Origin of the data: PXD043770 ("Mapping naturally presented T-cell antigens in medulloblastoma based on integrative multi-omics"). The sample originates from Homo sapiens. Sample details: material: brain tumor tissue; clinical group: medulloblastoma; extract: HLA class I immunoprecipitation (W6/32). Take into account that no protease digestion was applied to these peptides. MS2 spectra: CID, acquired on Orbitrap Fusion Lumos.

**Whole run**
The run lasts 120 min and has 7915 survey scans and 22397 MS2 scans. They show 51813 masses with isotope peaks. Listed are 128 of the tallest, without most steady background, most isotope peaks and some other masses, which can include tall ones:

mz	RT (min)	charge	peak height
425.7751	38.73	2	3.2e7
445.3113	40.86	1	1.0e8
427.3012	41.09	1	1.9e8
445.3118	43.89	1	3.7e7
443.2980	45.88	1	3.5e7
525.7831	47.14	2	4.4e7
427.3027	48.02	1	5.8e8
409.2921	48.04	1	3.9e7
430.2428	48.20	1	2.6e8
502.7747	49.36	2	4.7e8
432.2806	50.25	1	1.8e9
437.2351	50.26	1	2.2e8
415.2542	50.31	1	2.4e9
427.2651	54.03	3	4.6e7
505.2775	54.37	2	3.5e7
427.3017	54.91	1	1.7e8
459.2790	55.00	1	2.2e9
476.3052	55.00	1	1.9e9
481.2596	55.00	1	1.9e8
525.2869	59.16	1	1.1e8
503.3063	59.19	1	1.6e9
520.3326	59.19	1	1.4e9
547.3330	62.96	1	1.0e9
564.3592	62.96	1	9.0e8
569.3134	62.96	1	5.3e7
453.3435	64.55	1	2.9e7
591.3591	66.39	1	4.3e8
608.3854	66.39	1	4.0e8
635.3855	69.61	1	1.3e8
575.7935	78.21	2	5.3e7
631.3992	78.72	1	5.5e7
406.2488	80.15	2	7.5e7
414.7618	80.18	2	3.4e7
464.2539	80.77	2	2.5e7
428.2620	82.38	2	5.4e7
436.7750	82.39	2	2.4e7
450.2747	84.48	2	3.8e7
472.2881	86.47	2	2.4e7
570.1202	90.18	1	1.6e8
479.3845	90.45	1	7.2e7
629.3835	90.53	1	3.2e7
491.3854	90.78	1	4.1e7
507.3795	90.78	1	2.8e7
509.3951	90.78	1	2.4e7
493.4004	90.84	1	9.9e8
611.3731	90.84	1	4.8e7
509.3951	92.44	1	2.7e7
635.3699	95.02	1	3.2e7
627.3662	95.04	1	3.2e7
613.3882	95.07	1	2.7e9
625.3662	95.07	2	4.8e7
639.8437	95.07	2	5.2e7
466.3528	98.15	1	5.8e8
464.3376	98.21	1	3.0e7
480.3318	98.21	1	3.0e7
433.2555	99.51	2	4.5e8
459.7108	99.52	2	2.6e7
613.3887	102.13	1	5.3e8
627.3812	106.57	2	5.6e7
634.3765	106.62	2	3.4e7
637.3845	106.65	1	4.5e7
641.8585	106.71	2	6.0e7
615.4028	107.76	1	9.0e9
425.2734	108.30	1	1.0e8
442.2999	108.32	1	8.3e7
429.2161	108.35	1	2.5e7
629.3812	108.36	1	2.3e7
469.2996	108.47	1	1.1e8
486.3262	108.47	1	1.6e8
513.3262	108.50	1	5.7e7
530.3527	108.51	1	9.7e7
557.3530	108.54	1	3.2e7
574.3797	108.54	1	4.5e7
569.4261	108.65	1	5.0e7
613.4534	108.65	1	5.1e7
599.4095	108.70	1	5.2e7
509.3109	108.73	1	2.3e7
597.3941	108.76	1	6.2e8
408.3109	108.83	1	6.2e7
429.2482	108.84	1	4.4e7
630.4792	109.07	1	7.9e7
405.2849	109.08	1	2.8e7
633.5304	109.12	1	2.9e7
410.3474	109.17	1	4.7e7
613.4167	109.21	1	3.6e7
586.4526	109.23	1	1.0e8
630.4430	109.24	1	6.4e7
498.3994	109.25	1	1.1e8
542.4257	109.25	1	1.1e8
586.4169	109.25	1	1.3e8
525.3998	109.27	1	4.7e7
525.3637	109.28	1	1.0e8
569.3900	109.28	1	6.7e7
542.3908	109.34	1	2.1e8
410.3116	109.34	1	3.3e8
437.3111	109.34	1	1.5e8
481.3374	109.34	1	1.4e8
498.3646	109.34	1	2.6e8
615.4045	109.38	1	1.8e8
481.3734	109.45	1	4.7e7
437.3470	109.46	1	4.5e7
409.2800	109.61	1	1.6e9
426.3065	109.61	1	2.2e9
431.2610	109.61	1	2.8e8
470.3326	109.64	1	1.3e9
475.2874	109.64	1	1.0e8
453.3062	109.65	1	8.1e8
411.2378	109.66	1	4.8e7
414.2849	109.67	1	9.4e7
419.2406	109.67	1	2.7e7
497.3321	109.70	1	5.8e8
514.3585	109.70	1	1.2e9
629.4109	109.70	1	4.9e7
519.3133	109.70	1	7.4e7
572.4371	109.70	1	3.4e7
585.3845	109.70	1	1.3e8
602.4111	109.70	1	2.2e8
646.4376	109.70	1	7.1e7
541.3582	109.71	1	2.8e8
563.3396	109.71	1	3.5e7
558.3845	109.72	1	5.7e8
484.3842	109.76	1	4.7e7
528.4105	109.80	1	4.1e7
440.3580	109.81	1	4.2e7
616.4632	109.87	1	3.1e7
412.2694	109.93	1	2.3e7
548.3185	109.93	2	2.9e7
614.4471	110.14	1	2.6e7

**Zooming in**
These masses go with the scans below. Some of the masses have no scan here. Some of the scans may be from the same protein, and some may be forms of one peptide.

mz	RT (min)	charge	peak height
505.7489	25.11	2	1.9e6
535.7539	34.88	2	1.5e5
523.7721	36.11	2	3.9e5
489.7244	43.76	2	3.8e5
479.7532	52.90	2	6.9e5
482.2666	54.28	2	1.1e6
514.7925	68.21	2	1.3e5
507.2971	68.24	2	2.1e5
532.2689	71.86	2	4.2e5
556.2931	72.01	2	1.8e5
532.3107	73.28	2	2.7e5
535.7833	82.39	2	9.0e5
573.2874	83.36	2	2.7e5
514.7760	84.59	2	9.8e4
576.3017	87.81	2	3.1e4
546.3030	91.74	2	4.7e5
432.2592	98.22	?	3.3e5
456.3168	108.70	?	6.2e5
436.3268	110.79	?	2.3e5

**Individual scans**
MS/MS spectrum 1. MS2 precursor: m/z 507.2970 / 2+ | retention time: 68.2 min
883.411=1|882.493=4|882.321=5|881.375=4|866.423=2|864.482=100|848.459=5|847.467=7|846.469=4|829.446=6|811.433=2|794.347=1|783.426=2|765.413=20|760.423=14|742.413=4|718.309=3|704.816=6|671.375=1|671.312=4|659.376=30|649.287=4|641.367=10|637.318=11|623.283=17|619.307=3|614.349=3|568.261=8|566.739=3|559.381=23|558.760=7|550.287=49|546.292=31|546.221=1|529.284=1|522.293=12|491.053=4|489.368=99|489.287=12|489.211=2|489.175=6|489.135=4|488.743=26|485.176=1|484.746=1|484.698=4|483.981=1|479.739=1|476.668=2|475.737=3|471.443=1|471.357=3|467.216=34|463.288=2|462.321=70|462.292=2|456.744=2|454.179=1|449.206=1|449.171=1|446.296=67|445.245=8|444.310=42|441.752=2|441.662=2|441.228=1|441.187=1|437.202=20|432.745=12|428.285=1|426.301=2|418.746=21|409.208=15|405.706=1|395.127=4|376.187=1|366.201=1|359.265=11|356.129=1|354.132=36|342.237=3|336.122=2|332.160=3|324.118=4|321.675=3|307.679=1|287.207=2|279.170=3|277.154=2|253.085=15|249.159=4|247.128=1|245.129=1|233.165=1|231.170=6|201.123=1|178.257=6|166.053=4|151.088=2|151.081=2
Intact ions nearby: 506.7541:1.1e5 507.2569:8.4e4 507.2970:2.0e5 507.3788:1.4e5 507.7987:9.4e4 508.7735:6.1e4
Hits:
- EPDLISKVL, very high, 99%
Assignments: {"231.170": "y2", "359.265": "y3", "446.296": "y4", "559.381": "y5", "783.426": "b7", "882.493": "b8", "441.752": "b8 2+", "342.237": "y3-NH3", "428.285": "y4-H2O", "324.118": "b3-H2O", "437.202": "b4-H2O", "550.287": "b5-H2O", "637.318": "b6-H2O", "765.413": "b7-H2O", "864.482": "b8-H2O", "432.745": "b8-H2O 2+"}

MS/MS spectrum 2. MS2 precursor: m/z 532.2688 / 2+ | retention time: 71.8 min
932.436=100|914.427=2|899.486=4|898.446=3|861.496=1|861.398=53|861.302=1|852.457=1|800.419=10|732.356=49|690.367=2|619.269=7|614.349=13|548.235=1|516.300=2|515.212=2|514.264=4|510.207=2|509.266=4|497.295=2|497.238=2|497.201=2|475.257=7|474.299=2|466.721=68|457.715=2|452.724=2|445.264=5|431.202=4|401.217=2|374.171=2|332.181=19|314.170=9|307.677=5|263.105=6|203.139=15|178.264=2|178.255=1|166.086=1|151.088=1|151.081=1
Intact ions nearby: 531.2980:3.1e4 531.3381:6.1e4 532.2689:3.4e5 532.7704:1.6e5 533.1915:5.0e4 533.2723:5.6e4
Hits:
- FPESSAIEAL, very high, 99%
Assignments: {"203.139": "y2", "332.181": "y3", "445.264": "y4", "516.300": "y5", "690.367": "y7", "374.171": "b3", "548.235": "b5", "619.269": "b6", "732.356": "b7", "861.398": "b8", "932.436": "b9", "314.170": "y3-H2O", "898.446": "y9-H2O", "914.427": "b9-H2O"}

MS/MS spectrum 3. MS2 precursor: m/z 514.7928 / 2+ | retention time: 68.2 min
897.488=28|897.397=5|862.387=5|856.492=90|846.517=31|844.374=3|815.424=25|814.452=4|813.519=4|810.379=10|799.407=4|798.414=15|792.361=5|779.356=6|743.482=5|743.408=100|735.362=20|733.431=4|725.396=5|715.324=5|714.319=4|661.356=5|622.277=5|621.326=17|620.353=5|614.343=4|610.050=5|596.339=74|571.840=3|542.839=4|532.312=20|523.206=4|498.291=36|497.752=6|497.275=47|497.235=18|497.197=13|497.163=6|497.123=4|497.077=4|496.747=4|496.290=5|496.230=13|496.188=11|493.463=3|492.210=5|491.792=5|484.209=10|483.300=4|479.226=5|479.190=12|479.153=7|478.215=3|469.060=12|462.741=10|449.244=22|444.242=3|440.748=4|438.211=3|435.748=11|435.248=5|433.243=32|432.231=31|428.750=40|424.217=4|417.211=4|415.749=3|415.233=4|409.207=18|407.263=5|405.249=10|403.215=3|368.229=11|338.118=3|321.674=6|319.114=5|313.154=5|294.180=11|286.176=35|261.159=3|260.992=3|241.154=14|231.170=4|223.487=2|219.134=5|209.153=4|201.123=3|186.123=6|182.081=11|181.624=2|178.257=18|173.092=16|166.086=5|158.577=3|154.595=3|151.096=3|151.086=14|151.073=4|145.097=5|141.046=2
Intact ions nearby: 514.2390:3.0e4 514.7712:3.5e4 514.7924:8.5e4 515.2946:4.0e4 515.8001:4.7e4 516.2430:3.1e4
Hits:
- TALFVEHVL, very high, 99%
Assignments: {"231.170": "y2", "368.229": "y3", "497.275": "y4", "596.339": "y5", "743.408": "y6", "856.492": "y7", "428.750": "y7 2+", "173.092": "b2", "286.176": "b3", "433.243": "b4", "532.312": "b5", "661.356": "b6", "798.414": "b7", "897.488": "b8", "449.244": "b8 2+", "725.396": "y6-H2O", "415.233": "b4-H2O", "145.097": "a2", "405.249": "a4", "261.159": "internal LF"}

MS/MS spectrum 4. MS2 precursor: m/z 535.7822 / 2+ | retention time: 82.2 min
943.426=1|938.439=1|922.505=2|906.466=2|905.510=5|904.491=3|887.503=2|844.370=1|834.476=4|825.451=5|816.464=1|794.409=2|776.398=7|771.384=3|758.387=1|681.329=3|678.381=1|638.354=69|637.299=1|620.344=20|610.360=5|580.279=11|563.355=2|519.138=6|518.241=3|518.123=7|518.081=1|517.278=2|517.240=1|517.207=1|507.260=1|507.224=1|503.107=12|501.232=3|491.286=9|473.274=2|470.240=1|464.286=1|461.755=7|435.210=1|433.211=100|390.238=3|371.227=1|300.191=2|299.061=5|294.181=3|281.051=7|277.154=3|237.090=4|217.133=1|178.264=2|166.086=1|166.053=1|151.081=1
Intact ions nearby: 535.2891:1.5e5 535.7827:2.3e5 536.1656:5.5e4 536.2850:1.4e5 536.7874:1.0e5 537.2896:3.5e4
Hits:
- IYLTFPVAM[Oxidation], very high, 99%
Assignments: {"166.053": "y1", "237.090": "y2", "433.211": "y4", "580.279": "y5", "681.329": "y6", "794.409": "y7", "277.154": "b2", "390.238": "b3", "491.286": "b4", "638.354": "b5", "834.476": "b7", "905.510": "b8", "776.398": "y7-H2O", "473.274": "b4-H2O", "620.344": "b5-H2O", "816.464": "b7-H2O", "887.503": "b8-H2O", "610.360": "a5"}
Likely also present: FPFDVAVKF, 2+, precursor 535.29. Ions: y1 166.086, y2 294.181, y4 464.286, b4 507.224, y5 563.355, y6 678.381, y7 825.451, b8 904.491, y8 922.505

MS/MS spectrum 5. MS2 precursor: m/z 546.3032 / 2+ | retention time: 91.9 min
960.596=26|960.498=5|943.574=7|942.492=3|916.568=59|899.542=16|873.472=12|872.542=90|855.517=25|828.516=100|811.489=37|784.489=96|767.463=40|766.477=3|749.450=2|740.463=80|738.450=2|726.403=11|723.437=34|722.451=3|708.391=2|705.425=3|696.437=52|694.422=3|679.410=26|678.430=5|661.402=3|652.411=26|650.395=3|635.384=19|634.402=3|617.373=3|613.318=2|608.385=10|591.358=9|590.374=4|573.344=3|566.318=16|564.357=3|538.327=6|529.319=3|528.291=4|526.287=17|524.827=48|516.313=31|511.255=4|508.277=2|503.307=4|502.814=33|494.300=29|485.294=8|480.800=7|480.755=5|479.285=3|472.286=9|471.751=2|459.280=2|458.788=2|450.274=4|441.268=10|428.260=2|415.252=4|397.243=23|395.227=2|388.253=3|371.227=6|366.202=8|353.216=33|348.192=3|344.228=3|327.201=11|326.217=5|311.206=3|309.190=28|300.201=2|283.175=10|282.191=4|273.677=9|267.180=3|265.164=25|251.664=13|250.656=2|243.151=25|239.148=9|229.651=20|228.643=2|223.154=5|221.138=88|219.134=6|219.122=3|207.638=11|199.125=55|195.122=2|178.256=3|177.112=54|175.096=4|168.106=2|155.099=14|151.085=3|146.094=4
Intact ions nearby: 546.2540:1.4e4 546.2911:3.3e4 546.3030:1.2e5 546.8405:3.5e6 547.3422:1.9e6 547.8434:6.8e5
Hits:
- LPESVSIFSL, high, 90%
Assignments: {"219.134": "y2", "366.202": "y3", "479.285": "y4", "566.318": "y5", "526.287": "b5", "613.318": "b6", "726.403": "b7", "873.472": "b8", "960.498": "b9", "348.192": "y3-H2O", "508.277": "b5-H2O", "708.391": "b7-H2O", "942.492": "b9-H2O"}

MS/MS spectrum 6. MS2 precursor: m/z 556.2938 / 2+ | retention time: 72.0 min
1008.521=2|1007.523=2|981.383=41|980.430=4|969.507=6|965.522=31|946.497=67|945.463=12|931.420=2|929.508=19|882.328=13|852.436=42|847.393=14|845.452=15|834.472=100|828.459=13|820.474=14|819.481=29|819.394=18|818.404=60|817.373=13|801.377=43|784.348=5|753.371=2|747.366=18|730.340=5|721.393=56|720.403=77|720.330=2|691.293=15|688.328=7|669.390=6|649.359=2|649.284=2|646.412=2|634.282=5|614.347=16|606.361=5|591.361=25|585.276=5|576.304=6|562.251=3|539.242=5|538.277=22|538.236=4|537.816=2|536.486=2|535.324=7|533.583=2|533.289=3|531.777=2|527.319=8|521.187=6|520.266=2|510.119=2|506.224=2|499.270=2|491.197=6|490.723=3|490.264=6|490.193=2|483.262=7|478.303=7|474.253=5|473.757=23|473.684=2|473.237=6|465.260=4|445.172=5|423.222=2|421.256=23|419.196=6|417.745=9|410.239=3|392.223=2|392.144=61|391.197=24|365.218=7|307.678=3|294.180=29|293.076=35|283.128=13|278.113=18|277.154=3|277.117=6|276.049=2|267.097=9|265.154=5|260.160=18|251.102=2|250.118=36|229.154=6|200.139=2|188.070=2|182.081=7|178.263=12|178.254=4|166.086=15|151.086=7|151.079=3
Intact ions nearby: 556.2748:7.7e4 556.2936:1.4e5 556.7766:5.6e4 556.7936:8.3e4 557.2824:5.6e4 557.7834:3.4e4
Hits:
- NYLDQIAKF, very high, 99%
Assignments: {"166.086": "y1", "294.180": "y2", "365.218": "y3", "478.303": "y4", "606.361": "y5", "721.393": "y6", "834.472": "y7", "499.270": "y8 2+", "278.113": "b2", "391.197": "b3", "506.224": "b4", "634.282": "b5", "747.366": "b6", "818.404": "b7", "946.497": "b8", "473.757": "b8 2+", "277.154": "y2-NH3", "490.264": "y8-H2O 2+", "730.340": "b6-NH3", "801.377": "b7-NH3", "250.118": "a2", "200.139": "internal AK"}

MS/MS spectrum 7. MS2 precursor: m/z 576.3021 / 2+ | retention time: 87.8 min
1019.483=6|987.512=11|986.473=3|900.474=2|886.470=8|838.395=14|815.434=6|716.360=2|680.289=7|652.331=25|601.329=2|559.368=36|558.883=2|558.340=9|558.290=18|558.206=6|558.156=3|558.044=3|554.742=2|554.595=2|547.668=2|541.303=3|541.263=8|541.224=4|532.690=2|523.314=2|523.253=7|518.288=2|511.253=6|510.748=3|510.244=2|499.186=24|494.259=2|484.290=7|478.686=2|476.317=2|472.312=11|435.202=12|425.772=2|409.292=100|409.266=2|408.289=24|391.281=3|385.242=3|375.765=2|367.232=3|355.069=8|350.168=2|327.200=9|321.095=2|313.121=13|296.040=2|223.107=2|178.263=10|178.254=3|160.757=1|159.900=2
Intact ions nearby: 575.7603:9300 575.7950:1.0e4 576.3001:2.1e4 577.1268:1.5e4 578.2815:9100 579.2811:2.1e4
Hits: none found

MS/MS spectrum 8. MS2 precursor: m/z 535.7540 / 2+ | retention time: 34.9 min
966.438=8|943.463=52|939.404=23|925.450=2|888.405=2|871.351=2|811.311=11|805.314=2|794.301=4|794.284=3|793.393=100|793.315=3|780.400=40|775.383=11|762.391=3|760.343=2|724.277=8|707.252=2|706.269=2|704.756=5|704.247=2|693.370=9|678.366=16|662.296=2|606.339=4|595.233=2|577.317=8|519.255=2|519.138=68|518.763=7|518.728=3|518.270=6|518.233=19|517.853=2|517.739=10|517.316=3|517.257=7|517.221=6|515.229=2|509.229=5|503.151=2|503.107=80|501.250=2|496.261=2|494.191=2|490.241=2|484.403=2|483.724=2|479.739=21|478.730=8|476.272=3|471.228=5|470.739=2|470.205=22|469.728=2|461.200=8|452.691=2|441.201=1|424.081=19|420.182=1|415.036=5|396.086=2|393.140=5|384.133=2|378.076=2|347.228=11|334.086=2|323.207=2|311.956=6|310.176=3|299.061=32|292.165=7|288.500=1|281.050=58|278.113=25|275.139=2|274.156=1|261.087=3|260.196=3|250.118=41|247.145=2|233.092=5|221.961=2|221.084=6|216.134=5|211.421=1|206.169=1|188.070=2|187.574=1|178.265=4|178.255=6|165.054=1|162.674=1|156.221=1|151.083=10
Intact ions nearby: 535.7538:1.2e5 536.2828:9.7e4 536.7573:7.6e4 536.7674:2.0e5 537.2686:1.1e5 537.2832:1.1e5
Hits:
- NYDTTESKL, very high, 99%
Assignments: {"260.196": "y2", "347.228": "y3", "476.272": "y4", "577.317": "y5", "678.366": "y6", "793.393": "y7", "478.730": "y8 2+", "278.113": "b2", "393.140": "b3", "494.191": "b4", "595.233": "b5", "724.277": "b6", "811.311": "b7", "939.404": "b8", "470.205": "b8 2+", "775.383": "y7-H2O", "469.728": "y8-H2O 2+", "261.087": "b2-NH3", "706.269": "b6-H2O", "707.252": "b6-NH3", "794.284": "b7-NH3", "461.200": "b8-H2O 2+", "250.118": "a2"}

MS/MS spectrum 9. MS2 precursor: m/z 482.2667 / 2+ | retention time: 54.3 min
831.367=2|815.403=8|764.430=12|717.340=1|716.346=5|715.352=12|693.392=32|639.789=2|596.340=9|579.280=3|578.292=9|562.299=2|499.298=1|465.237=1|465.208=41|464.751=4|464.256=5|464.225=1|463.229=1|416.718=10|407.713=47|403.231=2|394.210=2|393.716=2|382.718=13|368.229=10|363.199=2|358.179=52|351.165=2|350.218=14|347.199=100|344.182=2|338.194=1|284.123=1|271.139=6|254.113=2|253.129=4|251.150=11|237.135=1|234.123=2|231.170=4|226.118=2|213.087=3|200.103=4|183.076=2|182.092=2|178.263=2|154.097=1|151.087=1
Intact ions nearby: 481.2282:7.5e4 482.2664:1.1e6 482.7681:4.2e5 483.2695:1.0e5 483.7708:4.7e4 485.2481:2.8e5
Hits:
- QAAPDLHVL, very high, 99%
Assignments: {"231.170": "y2", "368.229": "y3", "596.340": "y5", "693.392": "y6", "347.199": "y6 2+", "764.430": "y7", "382.718": "y7 2+", "200.103": "b2", "271.139": "b3", "416.718": "b8 2+", "350.218": "y3-H2O", "338.194": "y6-H2O 2+", "182.092": "b2-H2O", "183.076": "b2-NH3", "253.129": "b3-H2O", "254.113": "b3-NH3", "351.165": "b4-NH3", "465.208": "b5-H2O", "578.292": "b6-H2O", "579.280": "b6-NH3", "715.352": "b7-H2O", "358.179": "b7-H2O 2+", "815.403": "b8-NH3", "407.713": "b8-H2O 2+", "213.087": "internal PD", "237.135": "internal HV", "251.150": "internal LH", "284.123": "internal APD", "463.229": "internal PDLH", "562.299": "internal PDLHV"}

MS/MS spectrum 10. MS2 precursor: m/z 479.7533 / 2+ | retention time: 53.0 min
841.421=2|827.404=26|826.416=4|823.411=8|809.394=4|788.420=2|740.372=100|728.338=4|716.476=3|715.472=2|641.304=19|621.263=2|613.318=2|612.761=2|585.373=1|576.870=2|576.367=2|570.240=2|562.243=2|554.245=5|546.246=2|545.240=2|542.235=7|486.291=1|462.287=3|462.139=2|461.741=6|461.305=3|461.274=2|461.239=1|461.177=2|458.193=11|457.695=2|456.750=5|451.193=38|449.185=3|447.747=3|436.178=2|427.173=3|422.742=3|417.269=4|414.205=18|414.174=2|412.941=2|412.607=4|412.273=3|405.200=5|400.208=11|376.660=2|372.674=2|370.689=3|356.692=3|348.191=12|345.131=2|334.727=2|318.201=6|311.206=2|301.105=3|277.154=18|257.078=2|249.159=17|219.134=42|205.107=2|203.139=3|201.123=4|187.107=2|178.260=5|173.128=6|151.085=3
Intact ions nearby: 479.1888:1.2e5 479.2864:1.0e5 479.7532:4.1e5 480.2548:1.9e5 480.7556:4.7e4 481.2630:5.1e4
Hits:
- FGHAEVVSL, high, 95%
Assignments: {"219.134": "y2", "318.201": "y3", "417.269": "y4", "542.235": "b5", "641.304": "b6", "740.372": "b7", "370.689": "b7 2+", "827.404": "b8", "414.205": "b8 2+", "201.123": "y2-H2O", "809.394": "b8-H2O", "405.200": "b8-H2O 2+", "187.107": "internal VS"}

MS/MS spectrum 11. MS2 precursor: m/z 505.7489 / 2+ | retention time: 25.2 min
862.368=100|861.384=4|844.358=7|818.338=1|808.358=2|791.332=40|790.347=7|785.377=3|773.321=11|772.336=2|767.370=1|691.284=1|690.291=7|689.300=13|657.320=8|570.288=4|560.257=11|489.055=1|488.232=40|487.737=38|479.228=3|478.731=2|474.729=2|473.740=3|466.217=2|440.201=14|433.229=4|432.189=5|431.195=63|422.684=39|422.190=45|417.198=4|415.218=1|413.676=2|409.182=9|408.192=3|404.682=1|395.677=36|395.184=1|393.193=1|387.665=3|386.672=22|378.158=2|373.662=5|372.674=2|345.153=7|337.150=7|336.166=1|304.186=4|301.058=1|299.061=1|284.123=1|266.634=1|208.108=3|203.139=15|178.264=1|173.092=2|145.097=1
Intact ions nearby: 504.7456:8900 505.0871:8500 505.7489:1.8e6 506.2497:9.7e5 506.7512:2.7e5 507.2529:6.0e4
Hits:
- QPQSHETAL, very high, 99%
Assignments: {"203.139": "y2", "304.186": "y3", "433.229": "y4", "570.288": "y5", "657.320": "y6", "785.377": "y7", "393.193": "y7 2+", "808.358": "b7", "404.682": "b7 2+", "440.201": "b8 2+", "415.218": "y4-H2O", "767.370": "y7-H2O", "208.108": "b2-H2O", "336.166": "b3-H2O", "337.150": "b3-NH3", "560.257": "b5-H2O", "689.300": "b6-H2O", "345.153": "b6-H2O 2+", "790.347": "b7-H2O", "791.332": "b7-NH3", "395.677": "b7-H2O 2+", "861.384": "b8-H2O", "862.368": "b8-NH3", "431.195": "b8-H2O 2+", "145.097": "internal TA-CO", "173.092": "internal TA"}

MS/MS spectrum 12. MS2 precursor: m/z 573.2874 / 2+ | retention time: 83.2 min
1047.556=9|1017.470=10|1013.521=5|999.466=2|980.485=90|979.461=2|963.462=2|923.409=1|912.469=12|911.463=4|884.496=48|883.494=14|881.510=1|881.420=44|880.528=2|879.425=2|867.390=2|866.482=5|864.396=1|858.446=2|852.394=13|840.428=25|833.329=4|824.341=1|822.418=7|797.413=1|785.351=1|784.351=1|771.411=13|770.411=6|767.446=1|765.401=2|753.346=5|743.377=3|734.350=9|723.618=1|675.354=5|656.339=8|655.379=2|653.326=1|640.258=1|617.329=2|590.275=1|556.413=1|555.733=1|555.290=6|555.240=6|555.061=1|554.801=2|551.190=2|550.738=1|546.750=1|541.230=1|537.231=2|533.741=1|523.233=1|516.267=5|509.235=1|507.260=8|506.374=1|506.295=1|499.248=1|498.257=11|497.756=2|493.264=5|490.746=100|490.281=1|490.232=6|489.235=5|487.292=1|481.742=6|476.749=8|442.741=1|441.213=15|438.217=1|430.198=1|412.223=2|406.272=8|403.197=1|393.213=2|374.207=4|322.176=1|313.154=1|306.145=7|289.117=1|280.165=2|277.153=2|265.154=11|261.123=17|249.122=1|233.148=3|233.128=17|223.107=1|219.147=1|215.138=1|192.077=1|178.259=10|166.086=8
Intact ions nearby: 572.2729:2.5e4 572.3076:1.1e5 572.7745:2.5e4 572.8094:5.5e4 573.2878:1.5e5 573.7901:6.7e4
Hits:
- FTGPFM[Oxidation]AVLF, high, 90%
Assignments: {"166.086": "y1", "743.377": "y6", "840.428": "y7", "249.122": "b2", "306.145": "b3", "403.197": "b4", "867.390": "b8", "980.485": "b9", "675.354": "internal PFM[Oxidation]AVL"}
Likely also present: PYLDKFFTL, 2+, precursor 572.31. Ions: y2 233.148, b2 261.123, b3 374.207, b4 489.235, b5 617.329, y5 655.379, y6 770.411, y7 883.494, b7 911.463

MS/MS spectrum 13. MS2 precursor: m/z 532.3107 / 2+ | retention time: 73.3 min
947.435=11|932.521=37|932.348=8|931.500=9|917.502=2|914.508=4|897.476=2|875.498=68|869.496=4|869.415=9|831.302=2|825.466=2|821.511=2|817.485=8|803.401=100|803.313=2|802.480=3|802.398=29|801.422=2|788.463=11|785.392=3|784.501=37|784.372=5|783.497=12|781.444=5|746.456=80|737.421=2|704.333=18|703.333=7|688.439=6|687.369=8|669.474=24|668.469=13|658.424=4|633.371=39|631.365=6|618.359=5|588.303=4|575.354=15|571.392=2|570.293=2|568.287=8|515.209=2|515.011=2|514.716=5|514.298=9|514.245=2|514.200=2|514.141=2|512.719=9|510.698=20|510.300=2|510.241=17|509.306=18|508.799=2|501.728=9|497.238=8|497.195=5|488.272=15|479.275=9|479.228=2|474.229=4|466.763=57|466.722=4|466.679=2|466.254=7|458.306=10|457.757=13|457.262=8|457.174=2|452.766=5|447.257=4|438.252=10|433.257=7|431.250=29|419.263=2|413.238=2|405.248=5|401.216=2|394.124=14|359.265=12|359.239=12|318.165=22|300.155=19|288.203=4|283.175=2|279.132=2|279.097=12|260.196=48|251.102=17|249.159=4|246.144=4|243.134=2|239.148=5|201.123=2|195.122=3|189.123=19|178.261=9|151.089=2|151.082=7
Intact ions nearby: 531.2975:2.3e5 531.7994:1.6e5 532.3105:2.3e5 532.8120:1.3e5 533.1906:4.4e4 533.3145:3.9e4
Hits:
- RYLSIIEGL, very high, 99%
Assignments: {"189.123": "y2", "318.165": "y3", "431.250": "y4", "631.365": "y6", "433.257": "b3", "633.371": "b5", "746.456": "b6", "875.498": "b7", "438.252": "b7 2+", "932.521": "b8", "466.763": "b8 2+", "300.155": "y3-H2O", "413.238": "y4-H2O", "914.508": "b8-H2O", "457.757": "b8-H2O 2+"}
Likely also present: DYDPLVVKL, 2+, precursor 531.30. Ions: y2 260.196, b2 279.097, y3 359.265, b3 394.124, y6 668.469, b6 703.333, y7 783.497, b7 802.398

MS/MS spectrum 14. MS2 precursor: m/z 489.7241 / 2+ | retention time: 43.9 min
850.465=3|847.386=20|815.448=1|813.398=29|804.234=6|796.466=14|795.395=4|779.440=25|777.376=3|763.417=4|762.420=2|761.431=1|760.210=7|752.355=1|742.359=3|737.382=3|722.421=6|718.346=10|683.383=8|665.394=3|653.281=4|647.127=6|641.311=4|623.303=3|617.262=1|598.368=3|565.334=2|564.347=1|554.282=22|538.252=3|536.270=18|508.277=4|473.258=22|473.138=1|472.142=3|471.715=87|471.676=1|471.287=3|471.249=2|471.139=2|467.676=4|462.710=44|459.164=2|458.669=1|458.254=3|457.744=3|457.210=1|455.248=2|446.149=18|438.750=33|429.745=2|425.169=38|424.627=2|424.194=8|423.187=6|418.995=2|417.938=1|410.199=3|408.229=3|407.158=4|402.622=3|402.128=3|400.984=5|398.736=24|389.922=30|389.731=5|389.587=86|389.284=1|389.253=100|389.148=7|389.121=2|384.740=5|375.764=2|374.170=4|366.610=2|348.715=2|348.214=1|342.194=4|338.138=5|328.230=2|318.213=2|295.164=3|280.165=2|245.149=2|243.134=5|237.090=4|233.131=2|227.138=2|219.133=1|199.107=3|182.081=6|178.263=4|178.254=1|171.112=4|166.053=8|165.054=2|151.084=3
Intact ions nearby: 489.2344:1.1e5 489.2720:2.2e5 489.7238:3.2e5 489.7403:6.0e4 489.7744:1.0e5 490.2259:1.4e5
Hits:
- EPVDISTAM[Oxidation], very high, 99%
Assignments: {"166.053": "y1", "237.090": "y2", "338.138": "y3", "425.169": "y4", "538.252": "y5", "653.281": "y6", "752.355": "y7", "554.282": "b5", "641.311": "b6", "742.359": "b7", "813.398": "b8", "407.158": "y4-H2O", "423.187": "b4-H2O", "536.270": "b5-H2O", "623.303": "b6-H2O", "795.395": "b8-H2O", "199.107": "a2"}

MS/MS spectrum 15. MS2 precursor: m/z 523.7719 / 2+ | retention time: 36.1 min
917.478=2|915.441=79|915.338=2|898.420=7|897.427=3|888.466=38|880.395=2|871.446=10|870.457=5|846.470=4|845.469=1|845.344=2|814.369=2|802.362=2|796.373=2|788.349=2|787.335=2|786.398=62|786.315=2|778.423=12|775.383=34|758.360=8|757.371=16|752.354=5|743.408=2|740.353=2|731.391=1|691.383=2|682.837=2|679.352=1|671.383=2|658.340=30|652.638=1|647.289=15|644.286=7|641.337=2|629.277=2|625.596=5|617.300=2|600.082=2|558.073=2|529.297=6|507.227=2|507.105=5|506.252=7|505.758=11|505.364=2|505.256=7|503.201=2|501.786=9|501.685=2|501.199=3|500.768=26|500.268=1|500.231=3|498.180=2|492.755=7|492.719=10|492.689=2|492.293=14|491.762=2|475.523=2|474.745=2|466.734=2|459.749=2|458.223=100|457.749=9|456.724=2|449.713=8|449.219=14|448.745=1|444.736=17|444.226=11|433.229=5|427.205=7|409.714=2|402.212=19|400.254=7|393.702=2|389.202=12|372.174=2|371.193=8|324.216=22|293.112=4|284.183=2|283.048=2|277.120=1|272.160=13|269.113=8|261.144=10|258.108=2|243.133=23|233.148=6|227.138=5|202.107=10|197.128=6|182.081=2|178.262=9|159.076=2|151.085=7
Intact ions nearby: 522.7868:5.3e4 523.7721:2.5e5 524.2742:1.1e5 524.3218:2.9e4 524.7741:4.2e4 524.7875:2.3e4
Hits:
- SAIKEEQEL, very high, 99%
Assignments: {"261.144": "y2", "389.202": "y3", "647.289": "y5", "775.383": "y6", "888.466": "y7", "444.736": "y7 2+", "159.076": "b2", "272.160": "b3", "400.254": "b4", "529.297": "b5", "658.340": "b6", "786.398": "b7", "393.702": "b7 2+", "915.441": "b8", "458.223": "b8 2+", "243.133": "y2-H2O", "371.193": "y3-H2O", "372.174": "y3-NH3", "500.231": "y4-H2O", "629.277": "y5-H2O", "757.371": "y6-H2O", "758.360": "y6-NH3", "870.457": "y7-H2O", "871.446": "y7-NH3", "897.427": "b8-H2O", "898.420": "b8-NH3", "449.219": "b8-H2O 2+", "449.713": "b8-NH3 2+", "258.108": "internal EQ", "500.268": "internal IKEE"}

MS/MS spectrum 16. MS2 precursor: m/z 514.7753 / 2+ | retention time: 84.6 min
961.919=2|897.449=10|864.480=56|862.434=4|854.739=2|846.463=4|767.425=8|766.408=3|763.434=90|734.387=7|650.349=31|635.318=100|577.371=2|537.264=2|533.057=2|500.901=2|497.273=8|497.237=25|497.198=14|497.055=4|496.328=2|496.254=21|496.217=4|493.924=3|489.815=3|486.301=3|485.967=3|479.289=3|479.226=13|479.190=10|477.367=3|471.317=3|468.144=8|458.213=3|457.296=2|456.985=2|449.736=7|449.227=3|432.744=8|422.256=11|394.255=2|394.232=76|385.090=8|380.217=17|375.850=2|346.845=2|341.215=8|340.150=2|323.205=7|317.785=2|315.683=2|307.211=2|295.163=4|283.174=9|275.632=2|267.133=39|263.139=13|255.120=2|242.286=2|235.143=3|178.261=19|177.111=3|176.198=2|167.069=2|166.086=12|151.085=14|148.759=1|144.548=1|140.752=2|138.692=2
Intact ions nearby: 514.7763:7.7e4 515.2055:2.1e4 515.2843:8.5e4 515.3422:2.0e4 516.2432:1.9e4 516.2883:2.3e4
Hits:
- VYPAGFVYI, high, 90%
Assignments: {"295.163": "y2", "394.232": "y3", "766.408": "y7", "263.139": "b2", "635.318": "b6", "734.387": "b7", "897.449": "b8", "235.143": "a2"}
Likely also present: LPDPNLITF, 2+, precursor 515.28. Ions: y1 166.086, y2 267.133, y3 380.217, b5 537.264, b6 650.349, b7 763.434, b8 864.480

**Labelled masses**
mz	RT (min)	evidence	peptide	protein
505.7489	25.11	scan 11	QPQSHETAL	TNKS
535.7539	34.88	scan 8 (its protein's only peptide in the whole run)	NYDTTESKL	SNRNP70 (rests on one peptide)
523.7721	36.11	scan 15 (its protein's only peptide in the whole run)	SAIKEEQEL	TCERG1 (rests on one peptide)
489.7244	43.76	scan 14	EPVDISTAM[Oxidation]	SON
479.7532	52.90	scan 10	FGHAEVVSL	TNKS
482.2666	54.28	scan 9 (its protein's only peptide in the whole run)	QAAPDLHVL	FBXO32 (rests on one peptide)
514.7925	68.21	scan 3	TALFVEHVL	RNF213
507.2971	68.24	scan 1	EPDLISKVL	INTS1
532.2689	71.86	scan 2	FPESSAIEAL	SON
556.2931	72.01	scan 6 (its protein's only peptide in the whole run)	NYLDQIAKF	KDM5C (or a close relative) (rests on one peptide)
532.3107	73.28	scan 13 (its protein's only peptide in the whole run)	RYLSIIEGL	HEY1 (rests on one peptide)
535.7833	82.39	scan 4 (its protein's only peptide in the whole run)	IYLTFPVAM[Oxidation]	PET100 (rests on one peptide)
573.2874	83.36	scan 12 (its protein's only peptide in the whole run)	FTGPFM[Oxidation]AVLF	FHIP1B (rests on one peptide)
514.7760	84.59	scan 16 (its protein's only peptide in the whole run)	VYPAGFVYI	ALG3 (rests on one peptide)
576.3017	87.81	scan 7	unassigned	-
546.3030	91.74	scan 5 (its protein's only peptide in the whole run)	LPESVSIFSL	CDK17 (rests on one peptide)
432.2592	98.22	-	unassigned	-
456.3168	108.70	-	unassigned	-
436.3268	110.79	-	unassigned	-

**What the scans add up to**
- Scans 2 and 14: 2 peptides of Protein SON (SON, P18583). These scans cover residues 328-337 and 2219-2227 of its 2426 residues.
- Scans 10 and 11: 2 peptides of Poly [ADP-ribose] polymerase tankyrase-1 (TNKS, O95271). These scans cover residues 259-267 and 518-526 of its 1327 residues.